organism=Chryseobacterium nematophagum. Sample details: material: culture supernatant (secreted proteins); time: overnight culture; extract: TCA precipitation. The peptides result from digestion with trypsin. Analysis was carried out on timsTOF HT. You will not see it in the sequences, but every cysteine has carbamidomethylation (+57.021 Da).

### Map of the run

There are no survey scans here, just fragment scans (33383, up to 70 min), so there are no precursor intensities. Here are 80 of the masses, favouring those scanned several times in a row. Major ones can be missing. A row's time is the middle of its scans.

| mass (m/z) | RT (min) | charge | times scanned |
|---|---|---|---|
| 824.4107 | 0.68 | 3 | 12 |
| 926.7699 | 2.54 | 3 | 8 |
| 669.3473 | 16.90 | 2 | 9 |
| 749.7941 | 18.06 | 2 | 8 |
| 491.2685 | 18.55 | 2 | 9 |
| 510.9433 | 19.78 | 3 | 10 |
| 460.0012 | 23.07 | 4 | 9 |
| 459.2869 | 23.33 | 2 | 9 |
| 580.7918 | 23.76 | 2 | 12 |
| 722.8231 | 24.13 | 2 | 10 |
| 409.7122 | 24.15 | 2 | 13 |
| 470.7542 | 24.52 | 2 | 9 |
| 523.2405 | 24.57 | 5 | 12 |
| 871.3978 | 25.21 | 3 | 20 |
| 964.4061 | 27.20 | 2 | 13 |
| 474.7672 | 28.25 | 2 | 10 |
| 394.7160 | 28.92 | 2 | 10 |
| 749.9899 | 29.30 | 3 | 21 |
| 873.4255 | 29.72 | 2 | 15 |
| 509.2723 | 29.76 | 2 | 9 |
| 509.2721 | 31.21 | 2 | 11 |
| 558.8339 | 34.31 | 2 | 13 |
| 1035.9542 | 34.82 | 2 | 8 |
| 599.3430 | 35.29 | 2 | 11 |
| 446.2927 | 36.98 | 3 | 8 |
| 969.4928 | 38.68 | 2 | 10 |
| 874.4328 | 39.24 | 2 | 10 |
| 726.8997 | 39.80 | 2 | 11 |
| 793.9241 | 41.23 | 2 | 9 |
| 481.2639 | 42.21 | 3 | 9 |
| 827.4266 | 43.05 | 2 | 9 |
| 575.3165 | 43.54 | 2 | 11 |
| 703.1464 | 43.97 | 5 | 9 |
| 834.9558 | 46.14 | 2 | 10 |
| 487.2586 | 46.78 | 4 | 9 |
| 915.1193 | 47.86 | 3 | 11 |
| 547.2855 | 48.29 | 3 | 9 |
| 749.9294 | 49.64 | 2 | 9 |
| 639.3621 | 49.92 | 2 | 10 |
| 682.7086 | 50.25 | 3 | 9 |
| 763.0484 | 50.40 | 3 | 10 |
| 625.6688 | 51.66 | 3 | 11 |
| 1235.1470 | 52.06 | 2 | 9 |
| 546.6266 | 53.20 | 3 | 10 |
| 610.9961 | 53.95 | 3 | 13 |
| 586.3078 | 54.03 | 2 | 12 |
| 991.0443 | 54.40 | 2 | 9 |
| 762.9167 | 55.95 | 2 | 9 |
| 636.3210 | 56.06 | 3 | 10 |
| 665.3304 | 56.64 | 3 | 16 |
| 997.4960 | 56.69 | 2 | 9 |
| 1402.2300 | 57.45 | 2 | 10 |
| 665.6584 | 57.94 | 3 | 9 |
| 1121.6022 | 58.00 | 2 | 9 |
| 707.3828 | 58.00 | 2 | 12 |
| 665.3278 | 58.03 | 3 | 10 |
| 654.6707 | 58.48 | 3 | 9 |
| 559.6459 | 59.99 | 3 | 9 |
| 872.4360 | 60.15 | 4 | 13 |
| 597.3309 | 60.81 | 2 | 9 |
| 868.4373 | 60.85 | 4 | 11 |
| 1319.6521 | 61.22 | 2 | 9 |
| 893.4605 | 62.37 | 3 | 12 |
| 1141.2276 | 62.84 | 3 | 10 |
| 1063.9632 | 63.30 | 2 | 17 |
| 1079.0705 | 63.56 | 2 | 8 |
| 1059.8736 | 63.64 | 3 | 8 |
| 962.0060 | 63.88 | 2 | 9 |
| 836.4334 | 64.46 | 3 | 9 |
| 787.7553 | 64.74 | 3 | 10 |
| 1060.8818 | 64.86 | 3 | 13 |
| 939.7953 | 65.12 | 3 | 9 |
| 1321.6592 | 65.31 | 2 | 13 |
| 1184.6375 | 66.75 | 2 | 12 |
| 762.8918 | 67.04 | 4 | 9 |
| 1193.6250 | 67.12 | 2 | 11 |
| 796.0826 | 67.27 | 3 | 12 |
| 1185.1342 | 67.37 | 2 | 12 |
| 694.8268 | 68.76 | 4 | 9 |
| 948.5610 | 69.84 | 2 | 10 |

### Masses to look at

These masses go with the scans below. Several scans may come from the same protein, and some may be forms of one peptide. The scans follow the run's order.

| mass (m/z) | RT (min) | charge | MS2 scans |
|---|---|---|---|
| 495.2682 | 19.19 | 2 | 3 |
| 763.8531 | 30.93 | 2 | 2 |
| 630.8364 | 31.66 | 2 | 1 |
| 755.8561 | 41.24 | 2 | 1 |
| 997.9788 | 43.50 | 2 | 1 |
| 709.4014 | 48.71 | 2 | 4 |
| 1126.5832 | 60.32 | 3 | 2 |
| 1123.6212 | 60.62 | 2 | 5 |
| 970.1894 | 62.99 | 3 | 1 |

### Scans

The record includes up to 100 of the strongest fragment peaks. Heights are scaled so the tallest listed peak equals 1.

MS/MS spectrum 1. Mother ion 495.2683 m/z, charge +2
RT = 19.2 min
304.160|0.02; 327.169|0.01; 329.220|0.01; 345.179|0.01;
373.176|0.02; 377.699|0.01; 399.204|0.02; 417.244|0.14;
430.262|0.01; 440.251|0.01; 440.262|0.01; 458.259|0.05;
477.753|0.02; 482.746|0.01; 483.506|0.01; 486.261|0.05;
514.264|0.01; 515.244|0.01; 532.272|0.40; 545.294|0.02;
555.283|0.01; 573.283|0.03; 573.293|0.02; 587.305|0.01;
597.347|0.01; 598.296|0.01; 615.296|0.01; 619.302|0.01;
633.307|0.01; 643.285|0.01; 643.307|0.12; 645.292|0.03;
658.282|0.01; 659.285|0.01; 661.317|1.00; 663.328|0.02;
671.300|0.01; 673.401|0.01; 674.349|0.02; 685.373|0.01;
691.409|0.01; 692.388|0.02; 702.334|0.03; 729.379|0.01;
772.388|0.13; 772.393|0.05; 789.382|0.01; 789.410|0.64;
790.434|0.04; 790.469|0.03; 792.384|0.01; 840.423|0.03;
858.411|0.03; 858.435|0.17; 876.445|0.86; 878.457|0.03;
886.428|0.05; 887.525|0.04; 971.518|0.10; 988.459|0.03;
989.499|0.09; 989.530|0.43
Top hit: ISKEELDR, probability 99%
Source protein: DUF4270 family protein (D1632_15710, A0A3M7L9W1)
Fragment ions:
| m/z | ion |
|---|---|
| 327.169 | internal SKE-H2O |
| 329.220 | b3 |
| 345.179 | internal SKE |
| 399.204 | b7-H2O++ |
| 440.251 | b4-H2O |
| 458.259 | b4 |
| 486.261 | parent-H2O++ |
| 514.264 | y4-H2O |
| 515.244 | y4-NH3 |
| 532.272 | y4 |
| 587.305 | b5 |
| 643.307 | y5-H2O |
| 661.317 | y5 |
| 772.388 | y6-NH3 |
| 789.410 | y6 |
| 858.435 | y7-H2O |
| 876.445 | y7 |
| 989.530 | parent |

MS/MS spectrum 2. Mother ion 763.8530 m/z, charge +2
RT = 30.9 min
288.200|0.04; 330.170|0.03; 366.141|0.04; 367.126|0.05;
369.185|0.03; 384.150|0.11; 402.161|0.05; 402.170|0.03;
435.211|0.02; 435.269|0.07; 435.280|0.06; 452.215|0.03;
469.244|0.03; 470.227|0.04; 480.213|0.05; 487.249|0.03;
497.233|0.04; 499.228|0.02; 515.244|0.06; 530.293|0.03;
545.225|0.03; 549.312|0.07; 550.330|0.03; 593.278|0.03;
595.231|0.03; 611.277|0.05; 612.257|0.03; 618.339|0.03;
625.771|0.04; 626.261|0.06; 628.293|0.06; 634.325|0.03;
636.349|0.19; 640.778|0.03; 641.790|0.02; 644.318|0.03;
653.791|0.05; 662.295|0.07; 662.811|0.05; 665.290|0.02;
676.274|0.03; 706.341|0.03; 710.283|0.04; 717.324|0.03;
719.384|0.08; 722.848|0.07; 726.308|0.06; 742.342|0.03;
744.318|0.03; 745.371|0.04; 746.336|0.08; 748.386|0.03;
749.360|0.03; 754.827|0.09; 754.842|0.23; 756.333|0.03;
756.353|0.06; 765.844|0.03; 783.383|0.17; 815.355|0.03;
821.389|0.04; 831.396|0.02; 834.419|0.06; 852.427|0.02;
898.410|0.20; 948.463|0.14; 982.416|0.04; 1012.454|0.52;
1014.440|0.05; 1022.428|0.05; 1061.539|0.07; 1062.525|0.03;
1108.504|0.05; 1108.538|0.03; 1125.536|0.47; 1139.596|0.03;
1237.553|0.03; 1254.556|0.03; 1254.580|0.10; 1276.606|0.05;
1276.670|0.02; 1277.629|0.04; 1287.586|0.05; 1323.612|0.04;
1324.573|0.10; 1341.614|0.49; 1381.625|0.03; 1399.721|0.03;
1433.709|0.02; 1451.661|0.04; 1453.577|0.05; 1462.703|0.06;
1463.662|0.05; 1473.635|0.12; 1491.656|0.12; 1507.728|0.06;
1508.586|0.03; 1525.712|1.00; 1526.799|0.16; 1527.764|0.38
Top hit: GQSELNDM(+15.99)SNFIR, probability 99%
Source protein: DUF4270 family protein (D1632_15710, A0A3M7L9W1)
Fragment ions:
| m/z | ion |
|---|---|
| 288.200 | y2 |
| 384.150 | b4-H2O |
| 402.161 | b4 |
| 435.269 | y3 |
| 487.249 | a5 |
| 497.233 | b5-H2O |
| 515.244 | b5 |
| 549.312 | y4 |
| 611.277 | b6-H2O |
| 612.257 | b6-NH3 |
| 618.339 | y5-H2O |
| 636.349 | y5 |
| 719.384 | y6-CH4SO |
| 726.308 | b7-H2O |
| 744.318 | b7 |
| 754.842 | parent-H2O++ |
| 783.383 | y6 |
| 898.410 | y7 |
| 1012.454 | y8 |
| 1061.539 | y9-CH4SO |
| 1108.504 | y9-NH3 |
| 1125.536 | y9 |
| 1237.553 | y10-NH3 |
| 1254.580 | y10 |
| 1323.612 | y11-H2O |
| 1324.573 | y11-NH3 |
| 1341.614 | y11 |
| 1451.661 | y12-H2O |

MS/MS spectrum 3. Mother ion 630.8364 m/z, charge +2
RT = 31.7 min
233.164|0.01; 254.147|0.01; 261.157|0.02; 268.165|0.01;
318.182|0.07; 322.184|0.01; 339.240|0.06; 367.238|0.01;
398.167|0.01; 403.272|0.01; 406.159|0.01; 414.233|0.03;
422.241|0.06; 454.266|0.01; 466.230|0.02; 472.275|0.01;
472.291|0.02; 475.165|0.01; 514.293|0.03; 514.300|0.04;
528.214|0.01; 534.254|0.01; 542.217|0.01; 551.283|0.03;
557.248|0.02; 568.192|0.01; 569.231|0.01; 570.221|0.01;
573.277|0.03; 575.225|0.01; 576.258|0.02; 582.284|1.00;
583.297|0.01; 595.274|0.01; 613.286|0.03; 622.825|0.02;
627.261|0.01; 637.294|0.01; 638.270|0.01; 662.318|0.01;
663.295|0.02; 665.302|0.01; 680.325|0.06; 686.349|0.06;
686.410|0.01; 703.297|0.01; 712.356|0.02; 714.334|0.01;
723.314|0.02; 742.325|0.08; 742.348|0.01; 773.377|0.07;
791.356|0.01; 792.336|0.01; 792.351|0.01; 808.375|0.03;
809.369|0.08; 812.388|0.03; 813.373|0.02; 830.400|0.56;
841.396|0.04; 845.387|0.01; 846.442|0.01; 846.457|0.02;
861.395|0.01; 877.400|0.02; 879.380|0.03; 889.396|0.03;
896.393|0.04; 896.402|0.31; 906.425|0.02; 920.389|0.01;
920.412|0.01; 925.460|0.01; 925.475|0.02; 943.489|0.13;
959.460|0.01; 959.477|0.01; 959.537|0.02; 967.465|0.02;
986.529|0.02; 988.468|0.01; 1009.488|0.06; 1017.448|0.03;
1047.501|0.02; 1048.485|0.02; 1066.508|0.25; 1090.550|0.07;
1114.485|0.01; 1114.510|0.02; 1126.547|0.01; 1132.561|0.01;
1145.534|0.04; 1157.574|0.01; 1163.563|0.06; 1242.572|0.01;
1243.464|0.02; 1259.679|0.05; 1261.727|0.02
Top hit: AVFIGSGDVGNPK, probability 99%
Source protein: DUF4270 family protein (D1632_15710, A0A3M7L9W1)
Fragment ions:
| m/z | ion |
|---|---|
| 318.182 | b3 |
| 514.300 | y5 |
| 686.349 | y7 |
| 773.377 | y8 |
| 812.388 | y9-H2O |
| 813.373 | y9-NH3 |
| 830.400 | y9 |
| 846.442 | b9 |
| 925.475 | y10-H2O |
| 943.489 | y10 |
| 1090.550 | y11 |
Probable second peptide in the scan: VPGISEEEFQK [z=2] - y3 422.241, b5 454.266, y4 551.283, y5 680.325, b7 712.356, y6 809.369, b8 841.396, y7 896.402, b9 988.468, y8 1009.488, y9 1066.508, y10 1163.563

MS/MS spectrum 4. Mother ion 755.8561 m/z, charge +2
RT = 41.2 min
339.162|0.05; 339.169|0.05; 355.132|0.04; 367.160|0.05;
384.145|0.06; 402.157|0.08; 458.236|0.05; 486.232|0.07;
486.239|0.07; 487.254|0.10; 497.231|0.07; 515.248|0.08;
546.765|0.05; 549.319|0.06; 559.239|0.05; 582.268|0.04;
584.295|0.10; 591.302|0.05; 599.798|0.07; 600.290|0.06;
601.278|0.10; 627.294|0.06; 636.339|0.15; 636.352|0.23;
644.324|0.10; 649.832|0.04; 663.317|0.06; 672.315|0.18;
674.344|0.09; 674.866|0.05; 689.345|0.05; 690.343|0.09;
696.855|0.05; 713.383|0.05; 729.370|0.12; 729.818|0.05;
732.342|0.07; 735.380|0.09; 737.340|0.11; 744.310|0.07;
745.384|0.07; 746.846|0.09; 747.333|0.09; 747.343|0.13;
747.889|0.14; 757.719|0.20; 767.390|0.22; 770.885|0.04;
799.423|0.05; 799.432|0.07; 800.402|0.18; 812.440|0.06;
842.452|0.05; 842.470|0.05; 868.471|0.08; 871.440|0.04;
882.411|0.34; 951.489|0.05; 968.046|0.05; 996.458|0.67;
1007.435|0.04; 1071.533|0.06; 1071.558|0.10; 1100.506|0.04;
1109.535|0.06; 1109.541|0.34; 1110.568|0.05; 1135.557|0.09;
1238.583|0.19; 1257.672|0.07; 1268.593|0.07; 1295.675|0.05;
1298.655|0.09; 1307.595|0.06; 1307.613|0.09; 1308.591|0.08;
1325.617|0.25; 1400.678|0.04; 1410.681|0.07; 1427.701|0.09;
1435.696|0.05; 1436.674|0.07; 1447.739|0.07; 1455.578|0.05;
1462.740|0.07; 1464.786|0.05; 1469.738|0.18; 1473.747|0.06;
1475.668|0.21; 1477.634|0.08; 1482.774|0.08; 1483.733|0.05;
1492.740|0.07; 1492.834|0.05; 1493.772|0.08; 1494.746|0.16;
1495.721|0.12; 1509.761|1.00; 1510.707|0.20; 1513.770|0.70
Relative to scan 2, this peptide measures about 15.99 Da lighter. Recurring here: that scan's b4, b5, b7, y4 and y5. Shifted by that mass: that scan's y6 to 767.390, y7 to 882.411, y8 to 996.458, y9 to 1109.541, y10 to 1238.583.
Top hit: GQSELNDMSNFIR, probability 99%
Source protein: DUF4270 family protein (D1632_15710, A0A3M7L9W1)
Fragment ions:
| m/z | ion |
|---|---|
| 384.145 | b4-H2O |
| 402.157 | b4 |
| 487.254 | a5 |
| 497.231 | b5-H2O |
| 515.248 | b5 |
| 546.765 | y9-NH3++ |
| 549.319 | y4 |
| 636.352 | y5 |
| 663.317 | y11++ |
| 744.310 | b7 |
| 746.846 | parent-H2O++ |
| 747.343 | parent-NH3++ |
| 767.390 | y6 |
| 882.411 | y7 |
| 996.458 | y8 |
| 1109.541 | y9 |
| 1238.583 | y10 |
| 1307.613 | y11-H2O |
| 1308.591 | y11-NH3 |
| 1325.617 | y11 |
| 1436.674 | y12-NH3 |

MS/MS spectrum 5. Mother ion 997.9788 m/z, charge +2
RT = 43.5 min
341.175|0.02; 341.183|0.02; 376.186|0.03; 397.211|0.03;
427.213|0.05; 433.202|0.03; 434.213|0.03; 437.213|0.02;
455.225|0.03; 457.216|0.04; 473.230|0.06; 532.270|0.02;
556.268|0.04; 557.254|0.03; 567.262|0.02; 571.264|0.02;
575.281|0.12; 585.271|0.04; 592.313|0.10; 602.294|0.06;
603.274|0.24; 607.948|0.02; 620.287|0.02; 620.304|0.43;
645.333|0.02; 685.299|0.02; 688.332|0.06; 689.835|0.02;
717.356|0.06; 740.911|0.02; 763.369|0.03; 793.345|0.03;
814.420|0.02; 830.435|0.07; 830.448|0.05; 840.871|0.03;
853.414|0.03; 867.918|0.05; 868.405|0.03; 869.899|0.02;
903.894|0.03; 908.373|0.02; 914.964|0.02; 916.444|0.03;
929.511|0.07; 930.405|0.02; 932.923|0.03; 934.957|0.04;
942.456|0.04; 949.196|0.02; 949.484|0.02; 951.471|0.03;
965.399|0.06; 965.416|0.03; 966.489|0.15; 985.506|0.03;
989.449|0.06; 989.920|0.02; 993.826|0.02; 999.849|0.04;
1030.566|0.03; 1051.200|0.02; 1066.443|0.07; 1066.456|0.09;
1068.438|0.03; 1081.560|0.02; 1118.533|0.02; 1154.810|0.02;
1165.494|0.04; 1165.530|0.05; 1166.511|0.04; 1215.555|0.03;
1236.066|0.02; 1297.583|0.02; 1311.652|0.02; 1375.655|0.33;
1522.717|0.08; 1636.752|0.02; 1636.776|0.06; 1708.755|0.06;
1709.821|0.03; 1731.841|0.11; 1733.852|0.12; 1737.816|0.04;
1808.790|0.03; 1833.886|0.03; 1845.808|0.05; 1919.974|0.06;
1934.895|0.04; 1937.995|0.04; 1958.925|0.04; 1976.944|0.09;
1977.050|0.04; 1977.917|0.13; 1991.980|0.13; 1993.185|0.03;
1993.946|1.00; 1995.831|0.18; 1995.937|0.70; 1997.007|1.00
Top hit: SGLTNFPIVTGDM(+15.99)NVGDNK, probability 99%
Source protein: DUF4270 family protein (D1632_15710, A0A3M7L9W1)
Fragment ions:
| m/z | ion |
|---|---|
| 341.183 | b4-H2O |
| 376.186 | y3 |
| 433.202 | y4 |
| 455.225 | b5-H2O |
| 473.230 | b5 |
| 532.270 | y5 |
| 592.313 | a6 |
| 602.294 | b6-H2O |
| 603.274 | b6-NH3 |
| 620.304 | b6 |
| 688.332 | y13++ |
| 717.356 | b7 |
| 793.345 | y7 |
| 830.435 | b8 |
| 908.373 | y8 |
| 929.511 | b9 |
| 965.399 | y9 |
| 989.449 | parent-NH3++ |
| 1030.566 | b10 |
| 1066.443 | y10 |
| 1165.530 | y11 |
| 1311.652 | y13-CH4SO |
| 1375.655 | y13 |
| 1522.717 | y14 |
| 1636.752 | y15 |
| 1737.816 | y16 |
| 1833.886 | y17-NH3 |

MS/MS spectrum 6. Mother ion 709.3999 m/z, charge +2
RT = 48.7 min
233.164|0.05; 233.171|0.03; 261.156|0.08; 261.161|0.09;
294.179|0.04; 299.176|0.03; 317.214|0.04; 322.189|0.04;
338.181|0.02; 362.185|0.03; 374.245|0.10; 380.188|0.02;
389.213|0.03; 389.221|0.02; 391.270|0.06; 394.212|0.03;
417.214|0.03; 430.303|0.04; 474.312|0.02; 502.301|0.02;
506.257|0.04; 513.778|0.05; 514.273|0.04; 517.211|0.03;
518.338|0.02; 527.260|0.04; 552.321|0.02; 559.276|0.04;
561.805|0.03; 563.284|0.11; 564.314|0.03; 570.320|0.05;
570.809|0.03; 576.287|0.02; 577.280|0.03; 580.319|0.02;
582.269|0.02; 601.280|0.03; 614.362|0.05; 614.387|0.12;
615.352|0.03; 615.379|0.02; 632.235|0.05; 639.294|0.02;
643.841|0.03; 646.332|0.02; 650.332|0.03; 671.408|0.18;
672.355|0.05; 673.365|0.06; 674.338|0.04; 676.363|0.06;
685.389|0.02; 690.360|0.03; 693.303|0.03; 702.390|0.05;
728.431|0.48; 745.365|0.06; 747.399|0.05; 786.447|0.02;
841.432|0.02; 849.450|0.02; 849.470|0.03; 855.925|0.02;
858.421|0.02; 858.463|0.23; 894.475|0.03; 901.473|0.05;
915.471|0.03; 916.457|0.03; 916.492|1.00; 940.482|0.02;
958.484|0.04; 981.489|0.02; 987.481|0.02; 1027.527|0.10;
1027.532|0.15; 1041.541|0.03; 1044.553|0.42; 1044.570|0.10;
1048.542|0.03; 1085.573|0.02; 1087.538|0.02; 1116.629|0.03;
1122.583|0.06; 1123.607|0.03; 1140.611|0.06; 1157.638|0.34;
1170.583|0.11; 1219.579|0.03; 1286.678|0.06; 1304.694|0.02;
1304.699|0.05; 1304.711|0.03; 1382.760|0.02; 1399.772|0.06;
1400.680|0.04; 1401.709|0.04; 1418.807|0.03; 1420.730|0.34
Top hit: LFLQGMGGPSIGIK, probability 99%
Source protein: DUF4270 family protein (D1632_15710, A0A3M7L9W1)
Fragment ions:
| m/z | ion |
|---|---|
| 233.164 | a2 |
| 261.161 | b2 |
| 317.214 | y3 |
| 374.245 | b3 |
| 389.221 | internal FLQ |
| 430.303 | y4 |
| 474.312 | a4 |
| 502.301 | b4 |
| 513.778 | y11-H2O++ |
| 514.273 | y11-NH3++ |
| 570.320 | y12-H2O++ |
| 570.809 | y12-NH3++ |
| 614.387 | y6 |
| 671.408 | y7 |
| 672.355 | b6-H2O |
| 690.360 | b6 |
| 728.431 | y8 |
| 901.473 | b9 |
| 916.492 | y10 |
| 1027.527 | y11-NH3 |
| 1044.553 | y11 |
| 1140.611 | y12-NH3 |
| 1157.638 | y12 |
| 1286.678 | y13-H2O |
| 1304.699 | y13 |

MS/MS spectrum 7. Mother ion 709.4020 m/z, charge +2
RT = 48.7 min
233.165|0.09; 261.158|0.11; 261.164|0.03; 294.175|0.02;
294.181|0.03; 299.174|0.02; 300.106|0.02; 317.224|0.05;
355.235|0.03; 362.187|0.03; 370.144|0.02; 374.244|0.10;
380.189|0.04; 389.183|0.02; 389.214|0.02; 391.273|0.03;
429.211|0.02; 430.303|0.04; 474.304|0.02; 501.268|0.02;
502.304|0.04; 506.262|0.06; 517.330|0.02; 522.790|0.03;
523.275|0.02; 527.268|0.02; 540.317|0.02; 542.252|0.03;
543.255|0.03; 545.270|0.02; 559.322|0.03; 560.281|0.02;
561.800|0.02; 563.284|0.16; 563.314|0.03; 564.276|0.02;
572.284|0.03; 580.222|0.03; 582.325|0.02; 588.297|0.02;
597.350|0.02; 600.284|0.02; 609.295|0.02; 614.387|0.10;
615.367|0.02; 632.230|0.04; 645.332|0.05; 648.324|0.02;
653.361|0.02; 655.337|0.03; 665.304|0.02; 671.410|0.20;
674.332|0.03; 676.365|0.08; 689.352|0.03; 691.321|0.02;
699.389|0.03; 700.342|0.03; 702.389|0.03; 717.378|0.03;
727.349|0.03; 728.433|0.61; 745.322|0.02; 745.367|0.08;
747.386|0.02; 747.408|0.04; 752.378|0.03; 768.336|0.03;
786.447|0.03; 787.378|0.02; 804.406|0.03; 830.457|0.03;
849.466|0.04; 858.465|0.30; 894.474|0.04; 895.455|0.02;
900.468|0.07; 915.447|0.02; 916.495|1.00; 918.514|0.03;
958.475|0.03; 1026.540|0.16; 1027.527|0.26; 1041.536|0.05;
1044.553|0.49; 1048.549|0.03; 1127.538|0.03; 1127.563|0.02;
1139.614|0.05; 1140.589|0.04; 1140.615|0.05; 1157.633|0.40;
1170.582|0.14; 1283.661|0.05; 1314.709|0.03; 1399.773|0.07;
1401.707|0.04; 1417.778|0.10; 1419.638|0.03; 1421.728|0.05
The same precursor as scan 6 and at about the same time. Recurring here: scan 6's b4, y4, y6, y7, y8, y10, y11 and y12.
Top hit: LFLQGMGGPSIGIK, probability 99%
Source protein: DUF4270 family protein (D1632_15710, A0A3M7L9W1)
Fragment ions:
| m/z | ion |
|---|---|
| 233.165 | a2 |
| 261.158 | b2 |
| 374.244 | b3 |
| 430.303 | y4 |
| 474.304 | a4 |
| 502.304 | b4 |
| 517.330 | y5 |
| 559.322 | b5 |
| 614.387 | y6 |
| 671.410 | y7 |
| 728.433 | y8 |
| 747.386 | b7 |
| 787.378 | b8-NH3 |
| 804.406 | b8 |
| 916.495 | y10 |
| 1026.540 | y11-H2O |
| 1027.527 | y11-NH3 |
| 1044.553 | y11 |
| 1139.614 | y12-H2O |
| 1140.589 | b12-H2O |
| 1140.615 | y12-NH3 |
| 1157.633 | y12 |
| 1417.778 | parent |

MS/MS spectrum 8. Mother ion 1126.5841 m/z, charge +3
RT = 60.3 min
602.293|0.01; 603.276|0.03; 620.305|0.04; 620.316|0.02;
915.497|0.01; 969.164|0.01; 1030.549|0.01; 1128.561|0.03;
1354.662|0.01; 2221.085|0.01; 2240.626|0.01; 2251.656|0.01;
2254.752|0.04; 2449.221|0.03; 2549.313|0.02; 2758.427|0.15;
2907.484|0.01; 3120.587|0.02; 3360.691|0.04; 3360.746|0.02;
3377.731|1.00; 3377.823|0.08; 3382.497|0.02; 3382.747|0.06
Against scan 5, this peptide measures about 1382.79 Da heavier. The peaks in common include that scan's b6 and b10. Moved by the same mass: scan 5's y10 to 2449.221 (y24 here), y13 to 2758.427 (y27 here), y16 to 3120.587 (y30 here).
Top hit: SGLTNFPIVTGDMNVGDNKLFLQGMGGPSIGIK, probability 60%
Source protein: DUF4270 family protein (D1632_15710, A0A3M7L9W1), if the peptide is right
Fragment ions:
| m/z | ion |
|---|---|
| 602.293 | b6-H2O |
| 603.276 | b6-NH3 |
| 620.305 | b6 |
| 1030.549 | b10 |
| 2221.085 | b21 |
| 2449.221 | y24 |
| 2758.427 | y27 |
| 3120.587 | y30 |
| 3377.731 | parent |

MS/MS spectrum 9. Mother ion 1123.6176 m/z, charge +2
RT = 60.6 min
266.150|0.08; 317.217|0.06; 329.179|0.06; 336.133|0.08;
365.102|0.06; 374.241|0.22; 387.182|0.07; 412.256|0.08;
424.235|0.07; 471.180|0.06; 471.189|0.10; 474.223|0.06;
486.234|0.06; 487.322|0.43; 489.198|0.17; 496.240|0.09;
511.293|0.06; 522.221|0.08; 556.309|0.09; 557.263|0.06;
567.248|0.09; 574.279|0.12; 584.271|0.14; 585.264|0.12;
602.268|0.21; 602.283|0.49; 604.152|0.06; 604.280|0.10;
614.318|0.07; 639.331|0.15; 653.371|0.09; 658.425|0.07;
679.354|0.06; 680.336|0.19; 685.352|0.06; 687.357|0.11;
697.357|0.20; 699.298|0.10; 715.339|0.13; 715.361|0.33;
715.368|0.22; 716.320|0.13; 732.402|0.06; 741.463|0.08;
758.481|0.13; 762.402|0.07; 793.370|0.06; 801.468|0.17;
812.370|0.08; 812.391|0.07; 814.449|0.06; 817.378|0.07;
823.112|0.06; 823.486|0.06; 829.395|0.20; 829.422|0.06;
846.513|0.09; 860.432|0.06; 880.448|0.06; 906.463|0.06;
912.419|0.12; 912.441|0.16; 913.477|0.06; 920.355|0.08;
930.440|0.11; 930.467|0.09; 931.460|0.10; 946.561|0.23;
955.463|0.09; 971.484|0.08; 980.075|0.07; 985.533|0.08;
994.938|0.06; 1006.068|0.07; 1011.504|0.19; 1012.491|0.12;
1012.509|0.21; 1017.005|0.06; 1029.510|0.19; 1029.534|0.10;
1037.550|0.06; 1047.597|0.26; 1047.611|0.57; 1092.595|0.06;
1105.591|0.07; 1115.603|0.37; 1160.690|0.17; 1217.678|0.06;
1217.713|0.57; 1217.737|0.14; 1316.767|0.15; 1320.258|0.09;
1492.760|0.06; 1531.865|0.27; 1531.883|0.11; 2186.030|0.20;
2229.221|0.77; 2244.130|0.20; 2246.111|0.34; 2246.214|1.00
Top hit: SDASQLLNTVGLTTSTAVLGAVK, probability 99%
Source protein: DUF4270 family protein (D1632_15710, A0A3M7L9W1)
Fragment ions:
| m/z | ion |
|---|---|
| 317.217 | y3 |
| 329.179 | internal SQL |
| 374.241 | y4 |
| 471.180 | b5-H2O |
| 487.322 | y5 |
| 489.198 | b5 |
| 574.279 | a6 |
| 584.271 | b6-H2O |
| 602.283 | b6 |
| 697.357 | b7-H2O |
| 715.361 | b7 |
| 741.463 | y8-NH3 |
| 758.481 | y8 |
| 812.370 | b8-NH3 |
| 829.395 | b8 |
| 912.441 | b9-H2O |
| 930.440 | b9 |
| 946.561 | y10 |
| 1011.504 | b10-H2O |
| 1012.491 | b10-NH3 |
| 1012.509 | b10-H2O isotope |
| 1029.510 | b10 |
| 1047.611 | y11 |
| 1160.690 | y12 |
| 1217.713 | y13 |
| 1316.767 | y14 |
| 1531.865 | y16 |
| 2246.214 | parent |

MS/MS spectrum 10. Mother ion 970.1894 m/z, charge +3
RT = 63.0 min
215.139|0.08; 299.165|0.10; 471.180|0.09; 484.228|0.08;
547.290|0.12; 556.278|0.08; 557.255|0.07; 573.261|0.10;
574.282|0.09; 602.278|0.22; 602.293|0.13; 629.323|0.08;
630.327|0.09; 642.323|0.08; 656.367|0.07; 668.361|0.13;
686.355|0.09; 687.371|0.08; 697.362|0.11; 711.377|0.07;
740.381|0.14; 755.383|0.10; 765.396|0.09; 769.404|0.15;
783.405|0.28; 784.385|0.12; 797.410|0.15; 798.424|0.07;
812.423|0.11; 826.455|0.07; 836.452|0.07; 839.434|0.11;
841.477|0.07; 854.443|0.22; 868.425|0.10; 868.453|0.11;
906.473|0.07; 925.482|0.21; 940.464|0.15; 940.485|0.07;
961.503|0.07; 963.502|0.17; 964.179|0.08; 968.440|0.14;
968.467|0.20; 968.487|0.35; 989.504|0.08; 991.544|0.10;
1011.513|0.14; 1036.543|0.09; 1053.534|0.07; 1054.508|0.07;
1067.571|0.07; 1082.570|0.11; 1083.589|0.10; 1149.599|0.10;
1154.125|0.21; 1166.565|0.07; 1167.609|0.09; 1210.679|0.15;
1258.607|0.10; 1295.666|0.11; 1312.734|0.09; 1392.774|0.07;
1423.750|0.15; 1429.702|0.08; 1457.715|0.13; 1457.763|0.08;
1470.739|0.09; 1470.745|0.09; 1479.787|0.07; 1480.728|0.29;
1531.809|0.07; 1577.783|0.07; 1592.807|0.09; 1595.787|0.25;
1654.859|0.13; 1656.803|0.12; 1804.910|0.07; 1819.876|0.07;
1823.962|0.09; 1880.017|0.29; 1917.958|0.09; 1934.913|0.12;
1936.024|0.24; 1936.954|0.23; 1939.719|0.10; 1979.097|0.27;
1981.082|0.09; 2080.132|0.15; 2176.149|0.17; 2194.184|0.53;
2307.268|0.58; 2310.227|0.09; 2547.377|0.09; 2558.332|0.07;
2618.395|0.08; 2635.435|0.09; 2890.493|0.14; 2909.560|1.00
Compared with scan 9, this peptide measures about 662.33 Da heavier. Recurring here: that scan's b6. Moved by the same mass: scan 9's y4 to 1036.543 (y10 here), y13 to 1880.017 (y19 here), y14 to 1979.097 (y20 here), y16 to 2194.184 (y22 here).
Top hit: SDASQLLNTVGLTTSTAVLGAVKDSQFGK, probability 90%
Source protein: DUF4270 family protein (D1632_15710, A0A3M7L9W1)
Fragment ions:
| m/z | ion |
|---|---|
| 471.180 | b5-H2O |
| 574.282 | a6 |
| 602.278 | b6 |
| 697.362 | b7-H2O |
| 961.503 | y9-H2O |
| 964.179 | parent-H2O+++ |
| 1011.513 | b10-H2O |
| 1036.543 | y10 |
| 1154.125 | y23++ |
| 1210.679 | y24++ |
| 1470.745 | b15-H2O |
| 1880.017 | y19 |
| 1979.097 | y20 |
| 2080.132 | y21 |
| 2176.149 | y22-H2O |
| 2194.184 | y22 |
| 2307.268 | y23 |
| 2558.332 | b26 |
| 2618.395 | y26-NH3 |
| 2635.435 | y26 |

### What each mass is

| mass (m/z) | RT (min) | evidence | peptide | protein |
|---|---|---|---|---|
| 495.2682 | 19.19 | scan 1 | ISKEELDR | DUF4270 family protein (A0A3M7L9W1) |
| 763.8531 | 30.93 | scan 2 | GQSELNDM(+15.99)SNFIR | DUF4270 family protein (A0A3M7L9W1) |
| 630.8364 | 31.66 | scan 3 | AVFIGSGDVGNPK | DUF4270 family protein (A0A3M7L9W1) |
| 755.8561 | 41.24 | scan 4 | GQSELNDMSNFIR | DUF4270 family protein (A0A3M7L9W1) |
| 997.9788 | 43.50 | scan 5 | SGLTNFPIVTGDM(+15.99)NVGDNK | DUF4270 family protein (A0A3M7L9W1) |
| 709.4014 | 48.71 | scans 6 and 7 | LFLQGMGGPSIGIK | DUF4270 family protein (A0A3M7L9W1) |
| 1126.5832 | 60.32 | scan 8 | SGLTNFPIVTGDMNVGDNKLFLQGMGGPSIGIK (uncertain) | DUF4270 family protein (A0A3M7L9W1), if the peptide is right |
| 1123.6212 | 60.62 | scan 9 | SDASQLLNTVGLTTSTAVLGAVK | DUF4270 family protein (A0A3M7L9W1) |
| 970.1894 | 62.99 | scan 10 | SDASQLLNTVGLTTSTAVLGAVKDSQFGK | DUF4270 family protein (A0A3M7L9W1) |

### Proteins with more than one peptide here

- Scans 1, 2, 3, 4, 5, 6, 7, 9 and 10: 7 peptides of DUF4270 family protein (D1632_15710, A0A3M7L9W1). These scans cover residues 64-92, 246-258, 324-364 and 499-511 of its 522 residues. Scan 8 may belong here too.